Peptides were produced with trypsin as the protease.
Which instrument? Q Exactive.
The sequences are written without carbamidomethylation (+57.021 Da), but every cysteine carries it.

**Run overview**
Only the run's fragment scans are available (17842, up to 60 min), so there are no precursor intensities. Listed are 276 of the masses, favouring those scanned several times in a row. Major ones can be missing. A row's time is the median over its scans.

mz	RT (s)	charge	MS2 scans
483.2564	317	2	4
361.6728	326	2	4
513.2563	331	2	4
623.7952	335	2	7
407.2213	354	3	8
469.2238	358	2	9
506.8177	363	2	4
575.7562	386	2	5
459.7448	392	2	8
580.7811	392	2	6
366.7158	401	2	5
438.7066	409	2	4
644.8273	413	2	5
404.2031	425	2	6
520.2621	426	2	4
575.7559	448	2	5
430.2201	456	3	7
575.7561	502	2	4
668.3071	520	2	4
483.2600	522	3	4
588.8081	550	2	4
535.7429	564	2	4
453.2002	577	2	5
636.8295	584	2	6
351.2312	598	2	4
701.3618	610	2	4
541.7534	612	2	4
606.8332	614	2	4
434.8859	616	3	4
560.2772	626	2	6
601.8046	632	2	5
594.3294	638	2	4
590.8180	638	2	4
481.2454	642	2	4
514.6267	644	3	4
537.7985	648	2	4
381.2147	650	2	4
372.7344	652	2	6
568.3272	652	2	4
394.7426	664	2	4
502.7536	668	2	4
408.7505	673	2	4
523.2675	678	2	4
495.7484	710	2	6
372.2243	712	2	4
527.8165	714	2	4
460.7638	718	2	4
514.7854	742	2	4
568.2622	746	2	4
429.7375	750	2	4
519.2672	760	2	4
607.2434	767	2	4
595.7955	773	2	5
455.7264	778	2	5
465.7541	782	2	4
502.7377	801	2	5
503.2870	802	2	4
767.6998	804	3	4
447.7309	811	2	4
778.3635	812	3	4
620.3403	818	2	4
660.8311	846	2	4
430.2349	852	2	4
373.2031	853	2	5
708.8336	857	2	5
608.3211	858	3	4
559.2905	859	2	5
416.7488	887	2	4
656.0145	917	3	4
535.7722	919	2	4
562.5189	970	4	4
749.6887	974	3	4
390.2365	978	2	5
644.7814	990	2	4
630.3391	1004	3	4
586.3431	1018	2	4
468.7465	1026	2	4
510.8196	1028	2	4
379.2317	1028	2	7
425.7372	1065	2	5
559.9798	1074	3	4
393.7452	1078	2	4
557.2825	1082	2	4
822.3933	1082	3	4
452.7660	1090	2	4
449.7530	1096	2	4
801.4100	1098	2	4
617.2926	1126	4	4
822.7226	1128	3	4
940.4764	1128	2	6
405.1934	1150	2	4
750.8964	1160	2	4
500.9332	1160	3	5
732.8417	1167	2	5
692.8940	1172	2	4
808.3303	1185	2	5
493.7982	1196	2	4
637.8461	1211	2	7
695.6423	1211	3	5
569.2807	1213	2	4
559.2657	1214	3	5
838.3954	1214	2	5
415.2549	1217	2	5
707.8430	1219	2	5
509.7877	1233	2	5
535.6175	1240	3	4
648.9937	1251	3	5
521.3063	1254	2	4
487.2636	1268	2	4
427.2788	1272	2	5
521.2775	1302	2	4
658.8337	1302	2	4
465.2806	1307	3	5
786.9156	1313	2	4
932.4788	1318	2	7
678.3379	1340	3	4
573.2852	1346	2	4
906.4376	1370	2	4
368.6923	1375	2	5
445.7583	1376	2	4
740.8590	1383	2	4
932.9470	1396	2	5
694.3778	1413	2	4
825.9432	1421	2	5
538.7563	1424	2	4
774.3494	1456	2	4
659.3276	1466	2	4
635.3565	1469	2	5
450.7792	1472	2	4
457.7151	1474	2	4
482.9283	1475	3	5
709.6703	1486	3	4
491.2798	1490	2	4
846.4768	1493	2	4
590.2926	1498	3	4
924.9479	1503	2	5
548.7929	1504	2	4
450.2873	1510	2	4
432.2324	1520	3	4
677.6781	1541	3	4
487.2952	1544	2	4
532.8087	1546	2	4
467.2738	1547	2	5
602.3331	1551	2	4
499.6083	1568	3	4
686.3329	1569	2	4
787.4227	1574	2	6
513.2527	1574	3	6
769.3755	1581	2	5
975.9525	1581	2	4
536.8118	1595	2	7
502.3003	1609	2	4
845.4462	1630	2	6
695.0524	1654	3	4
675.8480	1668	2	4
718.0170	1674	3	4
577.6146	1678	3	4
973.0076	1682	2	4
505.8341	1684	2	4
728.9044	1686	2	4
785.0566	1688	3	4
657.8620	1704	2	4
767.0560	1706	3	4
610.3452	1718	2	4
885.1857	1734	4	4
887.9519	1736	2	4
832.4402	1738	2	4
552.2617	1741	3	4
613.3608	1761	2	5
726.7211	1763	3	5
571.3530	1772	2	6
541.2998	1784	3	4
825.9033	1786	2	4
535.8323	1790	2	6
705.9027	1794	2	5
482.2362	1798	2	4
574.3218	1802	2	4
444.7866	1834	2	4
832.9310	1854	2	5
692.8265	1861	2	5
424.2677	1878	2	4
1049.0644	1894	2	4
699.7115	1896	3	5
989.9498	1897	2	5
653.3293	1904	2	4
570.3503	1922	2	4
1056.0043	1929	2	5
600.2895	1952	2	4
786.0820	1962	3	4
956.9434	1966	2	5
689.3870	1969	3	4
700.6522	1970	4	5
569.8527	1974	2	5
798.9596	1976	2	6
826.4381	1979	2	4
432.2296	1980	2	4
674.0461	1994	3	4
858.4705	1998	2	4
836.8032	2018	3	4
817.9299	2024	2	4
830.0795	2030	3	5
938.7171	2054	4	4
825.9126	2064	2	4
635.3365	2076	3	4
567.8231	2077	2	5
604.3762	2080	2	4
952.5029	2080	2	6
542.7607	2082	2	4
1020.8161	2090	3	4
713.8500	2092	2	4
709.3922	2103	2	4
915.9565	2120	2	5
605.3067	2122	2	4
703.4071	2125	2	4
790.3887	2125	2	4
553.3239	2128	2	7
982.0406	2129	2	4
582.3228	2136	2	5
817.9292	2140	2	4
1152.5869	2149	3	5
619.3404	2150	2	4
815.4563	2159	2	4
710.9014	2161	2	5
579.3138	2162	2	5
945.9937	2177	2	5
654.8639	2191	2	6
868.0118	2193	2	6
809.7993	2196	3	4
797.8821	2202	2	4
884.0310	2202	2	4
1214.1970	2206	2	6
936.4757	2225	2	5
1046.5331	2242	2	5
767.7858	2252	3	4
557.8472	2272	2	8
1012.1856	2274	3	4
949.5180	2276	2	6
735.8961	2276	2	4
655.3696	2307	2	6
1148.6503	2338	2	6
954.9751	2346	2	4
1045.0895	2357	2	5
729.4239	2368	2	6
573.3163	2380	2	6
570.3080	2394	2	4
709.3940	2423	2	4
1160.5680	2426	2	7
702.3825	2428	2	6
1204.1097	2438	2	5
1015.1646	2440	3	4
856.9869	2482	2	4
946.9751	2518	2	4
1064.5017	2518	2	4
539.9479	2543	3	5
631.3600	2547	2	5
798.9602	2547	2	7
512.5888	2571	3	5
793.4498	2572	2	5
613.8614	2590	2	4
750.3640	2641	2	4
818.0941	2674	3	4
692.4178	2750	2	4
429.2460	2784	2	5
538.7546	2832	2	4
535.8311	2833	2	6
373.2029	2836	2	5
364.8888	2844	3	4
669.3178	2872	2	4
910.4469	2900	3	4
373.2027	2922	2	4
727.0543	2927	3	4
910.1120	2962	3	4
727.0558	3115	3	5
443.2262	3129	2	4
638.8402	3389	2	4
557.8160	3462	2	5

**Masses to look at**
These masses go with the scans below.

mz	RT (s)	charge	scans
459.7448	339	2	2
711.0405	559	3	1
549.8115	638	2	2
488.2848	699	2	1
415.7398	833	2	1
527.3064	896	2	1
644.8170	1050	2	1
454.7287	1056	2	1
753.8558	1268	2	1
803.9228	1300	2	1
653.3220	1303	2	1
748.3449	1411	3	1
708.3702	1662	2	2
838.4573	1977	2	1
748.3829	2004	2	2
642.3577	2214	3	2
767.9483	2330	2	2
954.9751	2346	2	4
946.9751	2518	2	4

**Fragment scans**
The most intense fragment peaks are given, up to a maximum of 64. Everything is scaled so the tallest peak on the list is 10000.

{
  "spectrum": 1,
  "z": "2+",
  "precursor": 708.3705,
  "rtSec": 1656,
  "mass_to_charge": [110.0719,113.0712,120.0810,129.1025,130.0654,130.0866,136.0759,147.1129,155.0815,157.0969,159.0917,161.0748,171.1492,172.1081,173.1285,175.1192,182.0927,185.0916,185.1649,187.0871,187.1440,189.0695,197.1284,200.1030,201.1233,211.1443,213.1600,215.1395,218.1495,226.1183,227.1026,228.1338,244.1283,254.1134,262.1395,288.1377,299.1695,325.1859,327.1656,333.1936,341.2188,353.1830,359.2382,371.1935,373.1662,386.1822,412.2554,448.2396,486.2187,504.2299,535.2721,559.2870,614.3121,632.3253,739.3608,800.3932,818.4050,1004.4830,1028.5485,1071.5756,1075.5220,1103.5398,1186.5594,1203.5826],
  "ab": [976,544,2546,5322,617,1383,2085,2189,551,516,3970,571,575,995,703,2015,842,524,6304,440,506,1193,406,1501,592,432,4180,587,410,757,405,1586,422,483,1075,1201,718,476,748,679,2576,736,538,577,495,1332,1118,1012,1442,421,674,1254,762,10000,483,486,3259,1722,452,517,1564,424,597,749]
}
Best candidate: LVQAWWPSSVDK
Confidence: 0.99
Interpreted peaks: 147.1129 y_1, 262.1395 y_2, 448.2396 y_4, 535.2721 y_5, 632.3253 y_6, 818.4050 y_7, 1004.4830 y_8, 1075.5220 y_9, 1203.5826 y_10, 213.1600 b_2, 341.2188 b_3, 412.2554 b_4, 129.1025 y_1-18, 130.0866 y_1-17, 244.1283 y_2-18, 614.3121 y_6-18, 800.3932 y_7-18, 1186.5594 y_10-17, 185.1649 a_2, 157.0969 internal PS-28, 172.1081 internal QA-28, 185.0916 internal PS, 200.1030 internal QA, 228.1338 internal VQ, 299.1695 internal VQA, 371.1935 internal PSSV, 373.1662 internal WW, 386.1822 internal QAW, 486.2187 internal PSSVD, 159.0917 W immonium

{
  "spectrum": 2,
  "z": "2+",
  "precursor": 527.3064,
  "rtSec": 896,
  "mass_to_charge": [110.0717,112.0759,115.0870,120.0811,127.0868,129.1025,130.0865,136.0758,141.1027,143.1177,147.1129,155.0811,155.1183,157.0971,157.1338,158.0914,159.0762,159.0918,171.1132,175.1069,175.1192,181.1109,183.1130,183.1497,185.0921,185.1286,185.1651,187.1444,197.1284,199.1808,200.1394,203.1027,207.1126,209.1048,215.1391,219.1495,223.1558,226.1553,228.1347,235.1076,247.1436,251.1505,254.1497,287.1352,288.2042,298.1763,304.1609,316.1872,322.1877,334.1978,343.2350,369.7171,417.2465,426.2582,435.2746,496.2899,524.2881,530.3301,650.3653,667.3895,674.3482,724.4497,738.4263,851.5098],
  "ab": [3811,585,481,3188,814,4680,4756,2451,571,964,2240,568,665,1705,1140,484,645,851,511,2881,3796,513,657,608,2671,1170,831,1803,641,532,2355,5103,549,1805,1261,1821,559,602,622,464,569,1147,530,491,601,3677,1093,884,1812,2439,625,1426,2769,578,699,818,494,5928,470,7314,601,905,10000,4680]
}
Best candidate: TTIAHLIER
Confidence: 0.99
Interpreted peaks: 175.1192 y_1, 304.1609 y_2, 417.2465 y_3, 530.3301 y_4, 667.3895 y_5, 334.1978 y_5^2, 738.4263 y_6, 369.7171 y_6^2, 851.5098 y_7, 426.2582 y_7^2, 203.1027 b_2, 316.1872 b_3, 524.2881 b_5, 158.0914 y_1-17, 287.1352 y_2-17, 650.3653 y_5-17, 185.0921 b_2-18, 298.1763 b_3-18, 175.1069 a_2, 496.2899 a_5, 157.1338 internal IA-28, 185.1286 internal IA, 187.1444 internal TI-28, 197.1284 internal TI-18, 209.1048 internal AH, 215.1391 internal TI, 223.1558 internal HL-28, 251.1505 internal HL, 322.1877 internal IAH, 435.2746 internal IAHL, 110.0717 H immonium

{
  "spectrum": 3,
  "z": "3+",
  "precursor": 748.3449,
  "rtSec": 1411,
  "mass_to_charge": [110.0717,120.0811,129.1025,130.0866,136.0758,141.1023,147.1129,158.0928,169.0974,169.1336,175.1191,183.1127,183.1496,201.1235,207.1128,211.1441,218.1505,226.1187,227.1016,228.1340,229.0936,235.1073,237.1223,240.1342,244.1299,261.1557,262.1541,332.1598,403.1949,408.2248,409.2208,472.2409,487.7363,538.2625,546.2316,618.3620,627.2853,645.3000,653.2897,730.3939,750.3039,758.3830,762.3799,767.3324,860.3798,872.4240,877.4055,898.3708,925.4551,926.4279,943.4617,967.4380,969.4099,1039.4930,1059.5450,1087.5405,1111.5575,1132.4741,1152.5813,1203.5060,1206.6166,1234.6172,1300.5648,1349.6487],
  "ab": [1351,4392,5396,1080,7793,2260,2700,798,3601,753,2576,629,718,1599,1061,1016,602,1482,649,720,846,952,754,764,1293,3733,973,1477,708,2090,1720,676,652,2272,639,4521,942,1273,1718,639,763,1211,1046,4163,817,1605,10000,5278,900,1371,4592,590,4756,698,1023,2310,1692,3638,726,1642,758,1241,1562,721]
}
Best candidate: no confident match

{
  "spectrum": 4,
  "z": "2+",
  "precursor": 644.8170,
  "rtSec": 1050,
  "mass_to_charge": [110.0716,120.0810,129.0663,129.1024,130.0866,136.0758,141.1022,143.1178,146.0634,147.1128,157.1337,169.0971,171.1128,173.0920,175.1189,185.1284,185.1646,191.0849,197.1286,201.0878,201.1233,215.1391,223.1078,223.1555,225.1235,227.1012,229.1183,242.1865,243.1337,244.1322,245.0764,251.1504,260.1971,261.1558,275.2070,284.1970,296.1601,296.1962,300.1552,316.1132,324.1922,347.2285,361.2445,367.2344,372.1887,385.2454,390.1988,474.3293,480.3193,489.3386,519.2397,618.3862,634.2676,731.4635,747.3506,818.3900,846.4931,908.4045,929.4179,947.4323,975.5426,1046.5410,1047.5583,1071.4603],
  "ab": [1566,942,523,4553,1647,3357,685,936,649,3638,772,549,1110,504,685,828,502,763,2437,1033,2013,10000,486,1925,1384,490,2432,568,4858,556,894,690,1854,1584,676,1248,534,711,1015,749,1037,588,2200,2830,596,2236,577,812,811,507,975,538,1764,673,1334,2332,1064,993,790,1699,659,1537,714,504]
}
Best candidate: EIVEAIDEENK
Confidence: 0.99
Interpreted peaks: 147.1128 y_1, 261.1558 y_2, 390.1988 y_3, 519.2397 y_4, 634.2676 y_5, 747.3506 y_6, 818.3900 y_7, 947.4323 y_8, 243.1337 b_2, 129.1024 y_1-18, 130.0866 y_1-17, 244.1322 y_2-17, 372.1887 y_3-18, 929.4179 y_8-18, 225.1235 b_2-18, 324.1922 b_3-18, 215.1391 a_2, 300.1552 internal VEA

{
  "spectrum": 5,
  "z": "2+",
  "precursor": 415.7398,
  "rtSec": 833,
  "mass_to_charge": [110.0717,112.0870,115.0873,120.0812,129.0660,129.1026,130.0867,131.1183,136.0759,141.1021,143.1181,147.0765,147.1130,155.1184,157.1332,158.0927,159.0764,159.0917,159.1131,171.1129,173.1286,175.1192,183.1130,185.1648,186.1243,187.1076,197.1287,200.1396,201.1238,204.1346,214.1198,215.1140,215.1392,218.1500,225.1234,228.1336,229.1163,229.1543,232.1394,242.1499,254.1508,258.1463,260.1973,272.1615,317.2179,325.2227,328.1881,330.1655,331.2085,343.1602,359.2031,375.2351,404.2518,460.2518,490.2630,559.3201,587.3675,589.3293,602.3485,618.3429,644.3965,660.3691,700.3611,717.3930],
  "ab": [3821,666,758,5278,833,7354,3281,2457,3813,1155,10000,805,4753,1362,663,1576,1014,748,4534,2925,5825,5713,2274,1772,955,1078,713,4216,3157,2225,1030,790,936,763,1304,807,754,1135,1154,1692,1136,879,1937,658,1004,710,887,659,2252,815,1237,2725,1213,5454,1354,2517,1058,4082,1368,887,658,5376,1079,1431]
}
Best candidate: GITVEVGR
Confidence: 0.95
Interpreted peaks: 175.1192 y_1, 232.1394 y_2, 331.2085 y_3, 460.2518 y_4, 559.3201 y_5, 660.3691 y_6, 171.1129 b_2, 272.1615 b_3, 158.0927 y_1-17, 215.1140 y_2-17, 254.1508 b_3-18, 143.1181 a_2, 328.1881 internal VEV, 330.1655 internal TVE, 112.0870 R-17 immonium

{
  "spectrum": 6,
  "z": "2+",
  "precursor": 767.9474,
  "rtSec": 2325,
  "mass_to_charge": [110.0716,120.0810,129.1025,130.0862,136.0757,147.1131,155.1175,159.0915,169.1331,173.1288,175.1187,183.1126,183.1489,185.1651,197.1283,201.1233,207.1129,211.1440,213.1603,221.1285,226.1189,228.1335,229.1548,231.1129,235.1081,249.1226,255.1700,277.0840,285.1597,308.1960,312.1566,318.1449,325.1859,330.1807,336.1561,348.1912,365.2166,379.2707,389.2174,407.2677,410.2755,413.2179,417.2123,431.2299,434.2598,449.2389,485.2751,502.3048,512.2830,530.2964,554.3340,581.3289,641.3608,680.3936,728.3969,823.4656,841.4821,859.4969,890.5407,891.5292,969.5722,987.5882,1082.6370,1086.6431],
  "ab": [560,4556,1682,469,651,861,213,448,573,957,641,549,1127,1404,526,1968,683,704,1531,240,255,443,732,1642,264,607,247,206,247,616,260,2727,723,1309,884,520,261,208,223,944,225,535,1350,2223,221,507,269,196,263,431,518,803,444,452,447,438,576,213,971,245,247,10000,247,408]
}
Best candidate: LSFTVPPLVFSSLK
Confidence: 0.99
Interpreted peaks: 147.1131 y_1, 434.2598 y_4, 581.3289 y_5, 680.3936 y_6, 890.5407 y_8, 987.5882 y_9, 1086.6431 y_10, 201.1233 b_2, 348.1912 b_3, 449.2389 b_4, 129.1025 y_1-18, 130.0862 y_1-17, 969.5722 y_9-18, 183.1126 b_2-18, 330.1807 b_3-18, 431.2299 b_4-18, 530.2964 b_5-18, 173.1288 a_2, 169.1331 internal VP-28, 183.1489 internal PL-28, 185.1651 internal LV-28, 197.1283 internal VP, 207.1129 internal SF-28, 211.1440 internal PL, 213.1603 internal LV, 221.1285 internal FT-28, 231.1129 internal FT-18, 235.1081 internal SF, 249.1226 internal FT, 308.1960 internal PPL, 318.1449 internal SFT-18, 336.1561 internal SFT, 407.2677 internal VPPL, 554.3340 internal PPLVF, 641.3608 internal PPLVFS, 120.0810 F immonium

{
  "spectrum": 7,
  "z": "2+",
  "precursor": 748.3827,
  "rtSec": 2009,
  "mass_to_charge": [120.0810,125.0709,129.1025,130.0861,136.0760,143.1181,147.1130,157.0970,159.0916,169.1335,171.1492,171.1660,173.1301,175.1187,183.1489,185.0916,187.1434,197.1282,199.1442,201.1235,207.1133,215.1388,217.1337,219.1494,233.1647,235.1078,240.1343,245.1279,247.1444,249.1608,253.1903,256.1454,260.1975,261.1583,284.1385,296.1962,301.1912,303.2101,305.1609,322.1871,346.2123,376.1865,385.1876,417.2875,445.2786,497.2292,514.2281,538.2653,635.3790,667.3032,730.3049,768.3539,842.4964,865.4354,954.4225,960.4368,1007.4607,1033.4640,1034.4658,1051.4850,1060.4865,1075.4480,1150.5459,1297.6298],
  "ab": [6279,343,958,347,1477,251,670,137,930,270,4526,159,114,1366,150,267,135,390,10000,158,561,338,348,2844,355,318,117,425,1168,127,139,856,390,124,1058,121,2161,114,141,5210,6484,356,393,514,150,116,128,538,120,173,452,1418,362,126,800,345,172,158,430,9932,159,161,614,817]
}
Best candidate: VVFVPWTETDFR
Confidence: 0.99
Interpreted peaks: 175.1187 y_1, 322.1871 y_2, 538.2653 y_4, 667.3032 y_5, 768.3539 y_6, 954.4225 y_7, 1051.4850 y_8, 1150.5459 y_9, 1297.6298 y_10, 199.1442 b_2, 346.2123 b_3, 445.2786 b_4, 305.1609 y_2-17, 1033.4640 y_8-18, 1034.4658 y_8-17, 171.1492 a_2, 417.2875 a_4, 169.1335 internal VP-28, 197.1282 internal VP, 219.1494 internal VF-28, 247.1444 internal VF, 256.1454 internal PW-28, 284.1385 internal PW, 385.1876 internal PWT, 514.2281 internal PWTE, 730.3049 internal PWTETD, 120.0810 F immonium, 159.0916 W immonium

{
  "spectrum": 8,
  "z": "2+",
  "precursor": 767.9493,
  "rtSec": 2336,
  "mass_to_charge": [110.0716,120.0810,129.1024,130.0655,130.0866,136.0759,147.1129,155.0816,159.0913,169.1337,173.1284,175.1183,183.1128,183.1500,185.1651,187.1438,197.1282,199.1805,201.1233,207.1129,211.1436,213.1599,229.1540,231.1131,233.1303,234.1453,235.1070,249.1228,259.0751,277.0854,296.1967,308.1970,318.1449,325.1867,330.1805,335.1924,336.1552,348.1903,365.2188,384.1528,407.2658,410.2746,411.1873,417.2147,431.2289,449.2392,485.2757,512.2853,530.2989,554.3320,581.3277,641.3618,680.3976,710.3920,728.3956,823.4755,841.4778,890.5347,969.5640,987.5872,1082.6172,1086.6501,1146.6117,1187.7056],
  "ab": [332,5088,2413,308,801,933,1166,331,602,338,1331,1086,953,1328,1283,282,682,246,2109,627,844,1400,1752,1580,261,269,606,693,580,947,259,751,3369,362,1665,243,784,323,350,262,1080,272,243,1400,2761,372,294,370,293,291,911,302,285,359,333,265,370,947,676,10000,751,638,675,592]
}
Same precursor as scan 6 and at about the same time. The peaks in common include scan 6's b_3, b_4, y_1, y_5, y_6, y_8, y_9 and y_10.
Best candidate: LSFTVPPLVFSSLK
Confidence: 0.99
Interpreted peaks: 147.1129 y_1, 581.3277 y_5, 680.3976 y_6, 890.5347 y_8, 987.5872 y_9, 1086.6501 y_10, 1187.7056 y_11, 201.1233 b_2, 348.1903 b_3, 449.2392 b_4, 129.1024 y_1-18, 130.0866 y_1-17, 183.1128 b_2-18, 330.1805 b_3-18, 431.2289 b_4-18, 530.2989 b_5-18, 173.1284 a_2, 169.1337 internal VP-28, 183.1500 internal PL-28, 185.1651 internal LV-28, 197.1282 internal VP, 207.1129 internal SF-28, 211.1436 internal PL, 213.1599 internal LV, 231.1131 internal FT-18, 235.1070 internal SF, 249.1228 internal FT, 308.1970 internal PPL, 318.1449 internal SFT-18, 336.1552 internal SFT, 407.2658 internal VPPL, 554.3320 internal PPLVF, 641.3618 internal PPLVFS, 120.0810 F immonium

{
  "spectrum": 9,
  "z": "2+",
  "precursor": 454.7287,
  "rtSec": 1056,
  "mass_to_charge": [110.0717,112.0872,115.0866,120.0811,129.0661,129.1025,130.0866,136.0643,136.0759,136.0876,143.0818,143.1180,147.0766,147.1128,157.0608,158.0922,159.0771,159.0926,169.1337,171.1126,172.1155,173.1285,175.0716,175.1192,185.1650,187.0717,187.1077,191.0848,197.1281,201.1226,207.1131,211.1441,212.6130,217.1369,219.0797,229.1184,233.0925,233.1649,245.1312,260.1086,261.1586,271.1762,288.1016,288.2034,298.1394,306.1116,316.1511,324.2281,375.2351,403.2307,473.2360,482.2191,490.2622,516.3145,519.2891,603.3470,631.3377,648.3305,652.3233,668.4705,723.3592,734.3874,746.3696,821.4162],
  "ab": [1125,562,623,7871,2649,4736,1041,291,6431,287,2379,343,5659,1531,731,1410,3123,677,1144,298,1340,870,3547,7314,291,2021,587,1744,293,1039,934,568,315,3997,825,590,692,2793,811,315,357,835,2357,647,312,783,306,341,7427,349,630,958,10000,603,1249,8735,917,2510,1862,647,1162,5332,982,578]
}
Best candidate: SSMIDSLR
Confidence: 0.99
Interpreted peaks: 175.1192 y_1, 288.2034 y_2, 375.2351 y_3, 490.2622 y_4, 603.3470 y_5, 734.3874 y_6, 821.4162 y_7, 175.0716 b_2, 306.1116 b_3, 158.0922 y_1-17, 271.1762 y_2-17, 473.2360 y_4-17, 157.0608 b_2-18, 288.1016 b_3-18, 147.0766 a_2, 173.1285 internal SL-28, 191.0848 internal SM-28, 201.1226 internal SL, 217.1369 internal MI-28, 219.0797 internal SM, 229.1184 internal ID, 245.1312 internal MI, 298.1394 internal IDS-18, 316.1511 internal IDS, 112.0872 R-17 immonium

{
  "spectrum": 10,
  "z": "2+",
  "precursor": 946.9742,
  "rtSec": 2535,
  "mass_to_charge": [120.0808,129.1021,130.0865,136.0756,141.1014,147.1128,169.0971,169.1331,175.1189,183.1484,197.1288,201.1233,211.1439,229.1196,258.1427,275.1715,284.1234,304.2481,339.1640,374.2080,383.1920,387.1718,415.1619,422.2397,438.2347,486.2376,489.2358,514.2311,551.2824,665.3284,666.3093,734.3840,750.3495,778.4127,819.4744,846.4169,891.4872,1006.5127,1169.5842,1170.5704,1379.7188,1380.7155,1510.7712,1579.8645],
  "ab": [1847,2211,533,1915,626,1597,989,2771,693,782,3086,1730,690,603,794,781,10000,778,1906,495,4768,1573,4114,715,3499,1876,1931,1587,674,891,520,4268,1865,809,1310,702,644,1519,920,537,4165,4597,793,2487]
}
Best candidate: VPADMPLYDILNEFQK
Confidence: 0.99
Interpreted peaks: 147.1128 y_1, 275.1715 y_2, 422.2397 y_3, 551.2824 y_4, 665.3284 y_5, 778.4127 y_6, 891.4872 y_7, 1006.5127 y_8, 1169.5842 y_9, 1379.7188 y_11, 1510.7712 y_12, 197.1288 b_2, 383.1920 b_4, 514.2311 b_5, 129.1021 y_1-18, 130.0865 y_1-17, 258.1427 y_2-17, 169.1331 a_2, 486.2376 a_5, 284.1234 internal PAD, 374.2080 internal PLY, 415.1619 internal PADM, 489.2358 internal PLYD, 120.0808 F immonium, 136.0756 Y immonium, 1380.7155 y_11 M+1

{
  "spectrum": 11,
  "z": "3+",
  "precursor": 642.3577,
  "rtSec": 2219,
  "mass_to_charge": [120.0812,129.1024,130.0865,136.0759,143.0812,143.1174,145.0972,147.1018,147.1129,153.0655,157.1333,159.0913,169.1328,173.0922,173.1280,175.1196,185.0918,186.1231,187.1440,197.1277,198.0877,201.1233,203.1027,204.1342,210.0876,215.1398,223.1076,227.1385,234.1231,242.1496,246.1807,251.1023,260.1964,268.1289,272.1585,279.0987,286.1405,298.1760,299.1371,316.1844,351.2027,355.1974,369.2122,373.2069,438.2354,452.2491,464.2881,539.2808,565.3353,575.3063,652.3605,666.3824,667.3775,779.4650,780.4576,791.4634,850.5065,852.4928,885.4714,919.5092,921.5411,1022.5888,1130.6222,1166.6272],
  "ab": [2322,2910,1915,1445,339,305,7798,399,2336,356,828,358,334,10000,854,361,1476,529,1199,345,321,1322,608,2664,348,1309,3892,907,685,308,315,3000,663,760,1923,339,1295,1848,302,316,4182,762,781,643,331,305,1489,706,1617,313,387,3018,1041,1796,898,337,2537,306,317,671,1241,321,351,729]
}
Best candidate: TAVTTTLAGSTAALTTLFGK
Confidence: 0.99
Interpreted peaks: 147.1129 y_1, 204.1342 y_2, 351.2027 y_3, 464.2881 y_4, 565.3353 y_5, 666.3824 y_6, 779.4650 y_7, 850.5065 y_8, 921.5411 y_9, 1022.5888 y_10, 173.0922 b_2, 272.1585 b_3, 373.2069 b_4, 575.3063 b_6, 129.1024 y_1-18, 130.0865 y_1-17, 186.1231 y_2-18, 667.3775 y_14-17^2, 355.1974 b_4-18, 885.4714 b_10-18, 145.0972 a_2, 143.0812 internal AA, 173.1280 internal VT-28, 185.0918 internal TT-18, 187.1440 internal TL-28, 197.1277 internal TL-18, 201.1233 internal VT, 203.1027 internal TT, 215.1398 internal TL, 242.1496 internal LAG, 298.1760 internal TTL-18, 316.1844 internal TTL, 120.0812 F immonium

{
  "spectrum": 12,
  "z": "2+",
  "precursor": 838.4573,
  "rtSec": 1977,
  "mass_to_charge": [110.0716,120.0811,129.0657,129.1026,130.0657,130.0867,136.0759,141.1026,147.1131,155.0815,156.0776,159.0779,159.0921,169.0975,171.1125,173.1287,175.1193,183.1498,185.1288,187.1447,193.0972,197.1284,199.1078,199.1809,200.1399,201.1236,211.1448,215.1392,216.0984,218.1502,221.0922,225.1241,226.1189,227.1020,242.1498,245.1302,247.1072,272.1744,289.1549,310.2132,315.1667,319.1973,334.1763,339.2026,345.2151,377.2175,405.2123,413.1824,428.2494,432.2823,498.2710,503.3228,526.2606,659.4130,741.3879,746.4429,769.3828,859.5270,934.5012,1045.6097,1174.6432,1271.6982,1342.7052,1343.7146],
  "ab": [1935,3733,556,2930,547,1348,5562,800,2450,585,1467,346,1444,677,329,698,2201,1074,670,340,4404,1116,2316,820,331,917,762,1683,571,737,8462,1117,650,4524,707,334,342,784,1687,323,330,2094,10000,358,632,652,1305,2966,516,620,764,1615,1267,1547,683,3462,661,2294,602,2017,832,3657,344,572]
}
Best candidate: GYLAPEWISGVAITAK
Confidence: 0.99
Interpreted peaks: 147.1131 y_1, 218.1502 y_2, 319.1973 y_3, 432.2823 y_4, 503.3228 y_5, 659.4130 y_7, 746.4429 y_8, 859.5270 y_9, 1045.6097 y_10, 1174.6432 y_11, 1271.6982 y_12, 221.0922 b_2, 334.1763 b_3, 405.2123 b_4, 129.1026 y_1-18, 130.0867 y_1-17, 200.1399 y_2-18, 201.1236 y_2-17, 193.0972 a_2, 377.2175 a_4, 141.1026 internal AP-28, 169.0975 internal AP, 171.1125 internal VA, 185.1288 internal LA, 187.1447 internal IT-28, 197.1284 internal IT-18, 199.1078 internal PE-28, 215.1392 internal IT, 227.1020 internal PE, 315.1667 internal SGVA, 413.1824 internal PEW, 136.0759 Y immonium, 159.0921 W immonium

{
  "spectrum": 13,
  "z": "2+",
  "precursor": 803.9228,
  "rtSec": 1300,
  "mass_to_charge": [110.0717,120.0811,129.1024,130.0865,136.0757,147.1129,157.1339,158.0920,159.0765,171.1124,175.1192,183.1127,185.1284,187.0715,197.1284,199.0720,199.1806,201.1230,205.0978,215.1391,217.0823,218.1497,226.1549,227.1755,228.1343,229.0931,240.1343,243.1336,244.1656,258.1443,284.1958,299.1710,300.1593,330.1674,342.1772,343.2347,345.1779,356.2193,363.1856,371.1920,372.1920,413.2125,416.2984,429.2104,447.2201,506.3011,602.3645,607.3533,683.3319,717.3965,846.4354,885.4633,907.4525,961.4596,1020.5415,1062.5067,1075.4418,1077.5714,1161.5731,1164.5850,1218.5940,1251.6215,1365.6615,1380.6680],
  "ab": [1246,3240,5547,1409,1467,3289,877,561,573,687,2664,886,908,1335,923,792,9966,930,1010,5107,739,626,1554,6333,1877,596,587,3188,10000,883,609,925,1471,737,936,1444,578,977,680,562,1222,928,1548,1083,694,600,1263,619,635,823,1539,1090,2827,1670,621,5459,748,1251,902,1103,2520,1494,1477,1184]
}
Best candidate: ILESSGIGNETYVPK
Confidence: 0.99
Interpreted peaks: 147.1129 y_1, 244.1656 y_2, 343.2347 y_3, 506.3011 y_4, 607.3533 y_5, 907.4525 y_8, 1020.5415 y_9, 1077.5714 y_10, 1164.5850 y_11, 1251.6215 y_12, 1380.6680 y_13, 227.1755 b_2, 356.2193 b_3, 129.1024 y_1-18, 130.0865 y_1-17, 226.1549 y_2-18, 199.1806 a_2, 228.1343 internal GIG, 240.1343 internal SGI-18, 258.1443 internal SGI, 330.1674 internal LES, 342.1772 internal GIGN, 345.1779 internal SSGI, 136.0757 Y immonium

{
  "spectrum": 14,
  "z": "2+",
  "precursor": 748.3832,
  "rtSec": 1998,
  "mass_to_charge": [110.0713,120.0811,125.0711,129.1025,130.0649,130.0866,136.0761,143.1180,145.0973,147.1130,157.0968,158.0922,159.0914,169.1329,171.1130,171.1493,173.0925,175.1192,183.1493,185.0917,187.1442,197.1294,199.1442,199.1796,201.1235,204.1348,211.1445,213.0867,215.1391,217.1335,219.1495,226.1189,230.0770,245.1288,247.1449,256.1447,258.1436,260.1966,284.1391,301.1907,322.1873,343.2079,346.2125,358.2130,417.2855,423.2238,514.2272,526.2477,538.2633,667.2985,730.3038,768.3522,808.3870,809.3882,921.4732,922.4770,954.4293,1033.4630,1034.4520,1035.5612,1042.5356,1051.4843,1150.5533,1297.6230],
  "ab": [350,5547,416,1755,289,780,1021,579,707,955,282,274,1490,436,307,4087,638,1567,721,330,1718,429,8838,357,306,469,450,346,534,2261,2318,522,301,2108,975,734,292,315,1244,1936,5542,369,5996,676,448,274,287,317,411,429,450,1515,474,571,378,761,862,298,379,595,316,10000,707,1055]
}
The same precursor as scan 7 and at about the same time. The peaks in common include scan 7's y_2, y_4, y_5, y_6, y_7, y_8, y_9 and y_10.
Best candidate: VVFVPWTETDFR
Confidence: 0.99
Interpreted peaks: 175.1192 y_1, 322.1873 y_2, 538.2633 y_4, 667.2985 y_5, 768.3522 y_6, 954.4293 y_7, 1051.4843 y_8, 526.2477 y_8^2, 1150.5533 y_9, 1297.6230 y_10, 199.1442 b_2, 346.2125 b_3, 158.0922 y_1-17, 1034.4520 y_8-17, 171.1493 a_2, 169.1329 internal VP-28, 197.1294 internal VP, 219.1495 internal VF-28, 247.1449 internal VF, 256.1447 internal PW-28, 284.1391 internal PW, 514.2272 internal PWTE, 730.3038 internal PWTETD, 120.0811 F immonium, 159.0914 W immonium

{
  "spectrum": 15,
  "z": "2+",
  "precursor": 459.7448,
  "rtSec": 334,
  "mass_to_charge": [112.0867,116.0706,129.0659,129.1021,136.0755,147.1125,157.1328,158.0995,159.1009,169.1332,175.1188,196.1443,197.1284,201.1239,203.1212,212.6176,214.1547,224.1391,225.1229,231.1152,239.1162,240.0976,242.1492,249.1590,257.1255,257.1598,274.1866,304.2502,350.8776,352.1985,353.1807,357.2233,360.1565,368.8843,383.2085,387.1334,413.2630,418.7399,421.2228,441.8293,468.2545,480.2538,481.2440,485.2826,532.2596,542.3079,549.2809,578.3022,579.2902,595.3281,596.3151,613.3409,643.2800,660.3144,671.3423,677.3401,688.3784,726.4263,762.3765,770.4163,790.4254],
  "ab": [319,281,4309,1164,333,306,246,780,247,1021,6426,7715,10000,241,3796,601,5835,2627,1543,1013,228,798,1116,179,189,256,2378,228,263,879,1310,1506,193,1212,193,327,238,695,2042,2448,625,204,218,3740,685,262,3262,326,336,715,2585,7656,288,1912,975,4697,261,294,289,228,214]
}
Best candidate: QIQQM(+15.99)VR
Confidence: 0.99
Interpreted peaks: 175.1188 y_1, 274.1866 y_2, 421.2228 y_3, 549.2809 y_4, 677.3401 y_5, 790.4254 y_6, 242.1492 b_2, 257.1598 y_2-17, 357.2233 y_3-64, 485.2826 y_4-64, 532.2596 y_4-17, 613.3409 y_5-64, 660.3144 y_5-17, 726.4263 y_6-64, 224.1391 b_2-18, 225.1229 b_2-17, 352.1985 b_3-18, 353.1807 b_3-17, 480.2538 b_4-18, 481.2440 b_4-17, 214.1547 a_2, 112.0867 R-17 immonium

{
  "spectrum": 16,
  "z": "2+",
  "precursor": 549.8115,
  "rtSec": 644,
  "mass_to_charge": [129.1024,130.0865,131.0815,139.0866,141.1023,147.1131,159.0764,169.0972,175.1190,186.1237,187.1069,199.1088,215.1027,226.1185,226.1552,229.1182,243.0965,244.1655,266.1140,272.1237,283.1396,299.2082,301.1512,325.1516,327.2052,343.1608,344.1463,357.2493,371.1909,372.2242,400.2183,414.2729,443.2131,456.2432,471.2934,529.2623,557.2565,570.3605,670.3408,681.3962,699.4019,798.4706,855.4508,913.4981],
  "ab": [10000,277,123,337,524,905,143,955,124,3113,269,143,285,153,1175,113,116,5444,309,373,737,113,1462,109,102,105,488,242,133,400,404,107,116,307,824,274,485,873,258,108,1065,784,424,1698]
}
Best candidate: SVNVEVNLPK
Confidence: 0.99
Interpreted peaks: 147.1131 y_1, 244.1655 y_2, 357.2493 y_3, 471.2934 y_4, 570.3605 y_5, 699.4019 y_6, 798.4706 y_7, 187.1069 b_2, 301.1512 b_3, 400.2183 b_4, 529.2623 b_5, 855.4508 b_8, 129.1024 y_1-18, 130.0865 y_1-17, 226.1552 y_2-18, 681.3962 y_6-18, 169.0972 b_2-18, 283.1396 b_3-18, 372.2242 a_4, 229.1182 internal VE, 325.1516 internal NVE-18, 327.2052 internal VNL, 343.1608 internal NVE, 456.2432 internal EVNL

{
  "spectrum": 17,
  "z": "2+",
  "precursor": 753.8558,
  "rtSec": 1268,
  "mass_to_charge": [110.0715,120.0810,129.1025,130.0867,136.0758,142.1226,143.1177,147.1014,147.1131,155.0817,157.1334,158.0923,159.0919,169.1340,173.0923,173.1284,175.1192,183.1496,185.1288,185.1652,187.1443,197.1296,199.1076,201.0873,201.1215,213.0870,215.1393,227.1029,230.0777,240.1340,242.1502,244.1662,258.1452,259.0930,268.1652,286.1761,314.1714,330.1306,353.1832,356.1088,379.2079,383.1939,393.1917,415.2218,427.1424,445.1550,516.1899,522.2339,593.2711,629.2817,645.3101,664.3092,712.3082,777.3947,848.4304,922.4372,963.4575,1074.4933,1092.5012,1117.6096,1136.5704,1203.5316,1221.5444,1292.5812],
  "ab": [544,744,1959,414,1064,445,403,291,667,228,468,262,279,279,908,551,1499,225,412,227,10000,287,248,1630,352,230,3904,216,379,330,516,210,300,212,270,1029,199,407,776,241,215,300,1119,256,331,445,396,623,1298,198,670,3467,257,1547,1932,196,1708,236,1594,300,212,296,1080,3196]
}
Best candidate: TIAEEDAIAAESMR
Confidence: 0.99
Interpreted peaks: 175.1192 y_1, 393.1917 y_3, 522.2339 y_4, 593.2711 y_5, 664.3092 y_6, 777.3947 y_7, 848.4304 y_8, 963.4575 y_9, 1092.5012 y_10, 1221.5444 y_11, 1292.5812 y_12, 215.1393 b_2, 286.1761 b_3, 415.2218 b_4, 158.0923 y_1-17, 1074.4933 y_10-18, 1203.5316 y_11-18, 197.1296 b_2-18, 268.1652 b_3-18, 187.1443 a_2, 157.1334 internal IA-28, 173.0923 internal AE-28, 185.1288 internal IA, 201.0873 internal AE, 259.0930 internal EE, 314.1714 internal IAE, 330.1306 internal AEE, 445.1550 internal AEED

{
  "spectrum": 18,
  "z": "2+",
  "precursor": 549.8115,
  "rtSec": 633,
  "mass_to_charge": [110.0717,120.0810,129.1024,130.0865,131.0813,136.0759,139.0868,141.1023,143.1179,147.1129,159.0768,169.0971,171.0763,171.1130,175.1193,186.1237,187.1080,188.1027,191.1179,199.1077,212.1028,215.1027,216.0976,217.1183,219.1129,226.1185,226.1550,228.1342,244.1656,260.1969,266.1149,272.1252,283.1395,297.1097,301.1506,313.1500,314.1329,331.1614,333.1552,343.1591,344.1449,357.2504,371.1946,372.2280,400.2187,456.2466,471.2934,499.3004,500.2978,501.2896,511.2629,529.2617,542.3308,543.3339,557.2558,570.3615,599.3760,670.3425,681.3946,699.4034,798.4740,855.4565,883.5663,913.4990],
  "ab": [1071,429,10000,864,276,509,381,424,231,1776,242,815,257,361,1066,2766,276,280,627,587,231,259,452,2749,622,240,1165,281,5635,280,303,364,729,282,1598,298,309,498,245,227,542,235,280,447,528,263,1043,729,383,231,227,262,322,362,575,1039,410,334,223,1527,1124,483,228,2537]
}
The same precursor as scan 16 and at about the same time. Shared peaks include that scan's b_8, y_1, y_2, y_3, y_4, y_5, y_6 and y_7.
Best candidate: SVNVEVNLPK
Confidence: 0.99
Interpreted peaks: 147.1129 y_1, 244.1656 y_2, 357.2504 y_3, 471.2934 y_4, 570.3615 y_5, 699.4034 y_6, 798.4740 y_7, 187.1080 b_2, 301.1506 b_3, 400.2187 b_4, 529.2617 b_5, 855.4565 b_8, 129.1024 y_1-18, 130.0865 y_1-17, 226.1550 y_2-18, 681.3946 y_6-18, 169.0971 b_2-18, 283.1395 b_3-18, 343.1591 internal NVE, 456.2466 internal EVNL

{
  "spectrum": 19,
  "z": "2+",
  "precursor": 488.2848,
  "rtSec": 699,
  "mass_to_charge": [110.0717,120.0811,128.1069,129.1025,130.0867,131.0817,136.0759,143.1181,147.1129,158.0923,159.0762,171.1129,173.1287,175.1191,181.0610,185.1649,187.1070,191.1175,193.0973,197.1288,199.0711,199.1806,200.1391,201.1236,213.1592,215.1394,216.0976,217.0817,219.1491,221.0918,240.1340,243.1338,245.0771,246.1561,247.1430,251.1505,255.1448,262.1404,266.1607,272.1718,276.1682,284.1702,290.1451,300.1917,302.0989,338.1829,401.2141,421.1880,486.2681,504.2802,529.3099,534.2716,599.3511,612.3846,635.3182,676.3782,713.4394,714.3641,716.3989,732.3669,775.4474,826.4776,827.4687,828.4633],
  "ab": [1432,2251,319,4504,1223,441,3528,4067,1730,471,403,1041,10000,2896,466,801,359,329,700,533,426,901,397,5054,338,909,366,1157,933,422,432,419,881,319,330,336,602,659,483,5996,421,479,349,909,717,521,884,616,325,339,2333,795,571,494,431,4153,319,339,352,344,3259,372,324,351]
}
Best candidate: SIVFKEPR
Confidence: 0.99
Interpreted peaks: 175.1191 y_1, 272.1718 y_2, 401.2141 y_3, 529.3099 y_4, 676.3782 y_5, 775.4474 y_6, 201.1236 b_2, 300.1917 b_3, 158.0923 y_1-17, 255.1448 y_2-17, 173.1287 a_2, 185.1649 internal IV-28, 213.1592 internal IV, 219.1491 internal VF-28, 247.1430 internal VF, 276.1682 internal FK, 504.2802 internal VFKE, 120.0811 F immonium

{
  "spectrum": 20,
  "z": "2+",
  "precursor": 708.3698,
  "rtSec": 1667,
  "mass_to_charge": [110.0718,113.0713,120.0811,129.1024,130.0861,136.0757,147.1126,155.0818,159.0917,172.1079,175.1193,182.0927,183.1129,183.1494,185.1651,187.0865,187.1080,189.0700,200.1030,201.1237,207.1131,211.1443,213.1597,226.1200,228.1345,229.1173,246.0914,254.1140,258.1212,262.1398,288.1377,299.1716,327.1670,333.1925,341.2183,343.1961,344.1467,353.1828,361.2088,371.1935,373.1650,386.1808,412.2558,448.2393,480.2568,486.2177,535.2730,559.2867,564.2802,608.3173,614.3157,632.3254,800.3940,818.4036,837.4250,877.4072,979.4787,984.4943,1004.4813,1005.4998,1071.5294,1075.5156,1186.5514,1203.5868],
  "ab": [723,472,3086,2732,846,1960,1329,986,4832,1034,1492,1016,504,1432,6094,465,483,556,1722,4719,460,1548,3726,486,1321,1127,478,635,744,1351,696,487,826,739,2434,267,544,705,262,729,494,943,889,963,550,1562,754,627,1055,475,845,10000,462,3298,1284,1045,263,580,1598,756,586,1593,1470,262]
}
Same precursor as scan 1 and at about the same time. The peaks in common include that scan's y_2, y_4, y_5, y_6, y_7, y_8, y_9 and y_10.
Best candidate: LVQAWWPSSVDK
Confidence: 0.99
Interpreted peaks: 147.1126 y_1, 262.1398 y_2, 361.2088 y_3, 448.2393 y_4, 535.2730 y_5, 632.3254 y_6, 818.4036 y_7, 1004.4813 y_8, 1075.5156 y_9, 1203.5868 y_10, 213.1597 b_2, 341.2183 b_3, 412.2558 b_4, 129.1024 y_1-18, 130.0861 y_1-17, 343.1961 y_3-18, 614.3157 y_6-18, 800.3940 y_7-18, 1186.5514 y_10-17, 185.1651 a_2, 172.1079 internal QA-28, 187.1080 internal SV, 200.1030 internal QA, 228.1345 internal VQ, 258.1212 internal AW, 299.1716 internal VQA, 371.1935 internal PSSV, 373.1650 internal WW, 386.1808 internal QAW, 486.2177 internal PSSVD, 159.0917 W immonium
Probable co-eluting peptide: DIDSFTQQFASR/2 at m/z 707.83, with 175.1193 y_1, 229.1173 b_2, 344.1467 b_3, 480.2568 y_4, 608.3173 y_5, 837.4250 y_7, 984.4943 y_8

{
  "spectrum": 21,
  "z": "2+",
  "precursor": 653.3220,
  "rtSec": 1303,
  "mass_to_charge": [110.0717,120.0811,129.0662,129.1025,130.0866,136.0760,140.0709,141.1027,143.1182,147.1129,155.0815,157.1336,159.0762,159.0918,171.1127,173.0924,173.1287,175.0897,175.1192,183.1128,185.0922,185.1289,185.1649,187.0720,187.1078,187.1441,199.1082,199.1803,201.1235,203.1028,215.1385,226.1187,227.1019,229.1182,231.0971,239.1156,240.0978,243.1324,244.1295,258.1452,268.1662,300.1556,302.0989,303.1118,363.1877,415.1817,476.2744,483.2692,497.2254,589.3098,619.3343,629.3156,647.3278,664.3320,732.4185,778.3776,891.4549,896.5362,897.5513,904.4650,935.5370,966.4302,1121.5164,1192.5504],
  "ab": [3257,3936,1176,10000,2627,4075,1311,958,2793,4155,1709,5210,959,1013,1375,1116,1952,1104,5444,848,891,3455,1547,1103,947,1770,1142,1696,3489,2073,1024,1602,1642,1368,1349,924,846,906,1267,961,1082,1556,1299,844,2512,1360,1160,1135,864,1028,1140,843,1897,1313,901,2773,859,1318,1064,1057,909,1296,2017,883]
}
Best candidate: LADDINGMISEK
Confidence: 0.99
Interpreted peaks: 147.1129 y_1, 363.1877 y_3, 476.2744 y_4, 664.3320 y_6, 778.3776 y_7, 891.4549 y_8, 1121.5164 y_10, 1192.5504 y_11, 185.1289 b_2, 300.1556 b_3, 415.1817 b_4, 129.1025 y_1-18, 130.0866 y_1-17, 258.1452 y_2-18, 157.1336 a_2, 302.0989 internal ADD, 303.1118 internal NGM

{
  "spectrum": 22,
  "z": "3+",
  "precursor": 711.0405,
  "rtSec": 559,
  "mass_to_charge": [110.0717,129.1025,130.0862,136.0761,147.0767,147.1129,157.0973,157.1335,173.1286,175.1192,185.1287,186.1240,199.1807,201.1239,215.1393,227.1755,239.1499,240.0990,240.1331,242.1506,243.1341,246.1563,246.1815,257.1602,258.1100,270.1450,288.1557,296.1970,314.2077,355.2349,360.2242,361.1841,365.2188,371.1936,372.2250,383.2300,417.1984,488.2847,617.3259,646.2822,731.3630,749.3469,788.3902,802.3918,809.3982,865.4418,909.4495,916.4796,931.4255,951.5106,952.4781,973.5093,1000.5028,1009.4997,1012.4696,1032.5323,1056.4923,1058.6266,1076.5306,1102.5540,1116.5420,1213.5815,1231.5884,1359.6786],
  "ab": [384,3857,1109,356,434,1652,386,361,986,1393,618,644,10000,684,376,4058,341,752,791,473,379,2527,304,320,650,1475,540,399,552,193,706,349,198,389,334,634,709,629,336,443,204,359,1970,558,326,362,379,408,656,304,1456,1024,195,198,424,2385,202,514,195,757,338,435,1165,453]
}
Best candidate: ILSSIEQKEEGKGNEQNVK via the M+1 peak
Confidence: 0.99
Interpreted peaks: 147.1129 y_1, 246.1815 y_2, 360.2242 y_3, 488.2847 y_4, 617.3259 y_5, 731.3630 y_6, 788.3902 y_7, 916.4796 y_8, 973.5093 y_9, 1102.5540 y_10, 1231.5884 y_11, 1359.6786 y_12, 865.4418 y_15^2, 952.4781 y_17^2, 227.1755 b_2, 314.2077 b_3, 129.1025 y_1-18, 130.0862 y_1-17, 1213.5815 y_11-18, 1000.5028 y_18-17^2, 296.1970 b_3-18, 383.2300 b_4-18, 199.1807 a_2, 173.1286 internal LS-28, 186.1240 internal GK, 201.1239 internal LS, 215.1393 internal IE-28, 240.0990 internal EQ-18, 243.1341 internal IE, 257.1602 internal QK, 258.1100 internal EQ, 270.1450 internal LSS-18, 288.1557 internal LSS, 371.1936 internal IEQ, 417.1984 internal SSIE

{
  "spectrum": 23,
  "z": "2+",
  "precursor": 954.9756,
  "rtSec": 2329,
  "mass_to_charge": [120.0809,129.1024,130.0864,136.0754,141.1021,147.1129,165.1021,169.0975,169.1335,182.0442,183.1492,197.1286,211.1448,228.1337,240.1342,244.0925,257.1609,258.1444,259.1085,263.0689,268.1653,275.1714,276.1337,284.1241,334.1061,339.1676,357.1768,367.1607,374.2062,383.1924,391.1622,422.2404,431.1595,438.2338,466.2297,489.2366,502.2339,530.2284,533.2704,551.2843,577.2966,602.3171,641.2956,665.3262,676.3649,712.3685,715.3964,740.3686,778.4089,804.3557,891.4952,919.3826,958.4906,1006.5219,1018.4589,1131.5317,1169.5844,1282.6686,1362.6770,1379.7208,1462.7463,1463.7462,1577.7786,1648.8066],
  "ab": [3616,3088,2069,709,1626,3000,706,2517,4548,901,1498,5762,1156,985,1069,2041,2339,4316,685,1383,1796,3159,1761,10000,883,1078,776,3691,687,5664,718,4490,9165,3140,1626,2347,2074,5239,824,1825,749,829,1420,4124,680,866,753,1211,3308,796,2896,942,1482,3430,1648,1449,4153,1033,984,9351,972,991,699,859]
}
Against scan 10, the neutral mass is about 16.00 Da heavier. Shared peaks include that scan's y_3, y_4, y_5, y_6, y_7, y_8, y_9 and y_11. Shifted by that mass: scan 10's b_5 to 530.2284.
Best candidate: VPADM(+15.99)PLYDILNEFQK
Confidence: 0.99
Interpreted peaks: 147.1129 y_1, 275.1714 y_2, 422.2404 y_3, 551.2843 y_4, 665.3262 y_5, 778.4089 y_6, 891.4952 y_7, 1006.5219 y_8, 1169.5844 y_9, 1282.6686 y_10, 1379.7208 y_11, 197.1286 b_2, 268.1653 b_3, 383.1924 b_4, 530.2284 b_5, 740.3686 b_7, 1018.4589 b_9, 1131.5317 b_10, 129.1024 y_1-18, 130.0864 y_1-17, 257.1609 y_2-18, 258.1444 y_2-17, 533.2704 y_4-18, 1577.7786 y_13-64, 466.2297 b_5-64, 676.3649 b_7-64, 169.1335 a_2, 502.2339 a_5, 712.3685 a_7, 141.1021 internal PA-28, 169.0975 internal PA, 183.1492 internal PL-28, 211.1448 internal PL, 228.1337 internal LN, 244.0925 internal NE, 263.0689 internal DM(+15.99), 276.1337 internal FQ, 284.1241 internal PAD, 334.1061 internal ADM(+15.99), 339.1676 internal LNE-18, 357.1768 internal LNE, 374.2062 internal PLY, 391.1622 internal NEF, 431.1595 internal PADM(+15.99), 489.2366 internal PLYD, 602.3171 internal PLYDI, 641.2956 internal PADM(+15.99)PL, 120.0809 F immonium, 136.0754 Y immonium

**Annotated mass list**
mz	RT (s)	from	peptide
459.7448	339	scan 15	QIQQM(+15.99)VR
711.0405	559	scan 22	ILSSIEQKEEGKGNEQNVK via the M+1 peak
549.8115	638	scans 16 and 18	SVNVEVNLPK
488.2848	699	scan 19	SIVFKEPR
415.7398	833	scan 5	GITVEVGR
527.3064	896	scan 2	TTIAHLIER
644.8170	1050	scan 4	EIVEAIDEENK
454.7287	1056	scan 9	SSMIDSLR
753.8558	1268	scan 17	TIAEEDAIAAESMR
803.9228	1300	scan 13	ILESSGIGNETYVPK
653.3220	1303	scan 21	LADDINGMISEK
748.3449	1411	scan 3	unknown
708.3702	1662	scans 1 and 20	LVQAWWPSSVDK
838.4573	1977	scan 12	GYLAPEWISGVAITAK
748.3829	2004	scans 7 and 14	VVFVPWTETDFR
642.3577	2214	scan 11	TAVTTTLAGSTAALTTLFGK
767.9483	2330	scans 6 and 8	LSFTVPPLVFSSLK
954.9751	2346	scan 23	VPADM(+15.99)PLYDILNEFQK
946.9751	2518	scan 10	VPADMPLYDILNEFQK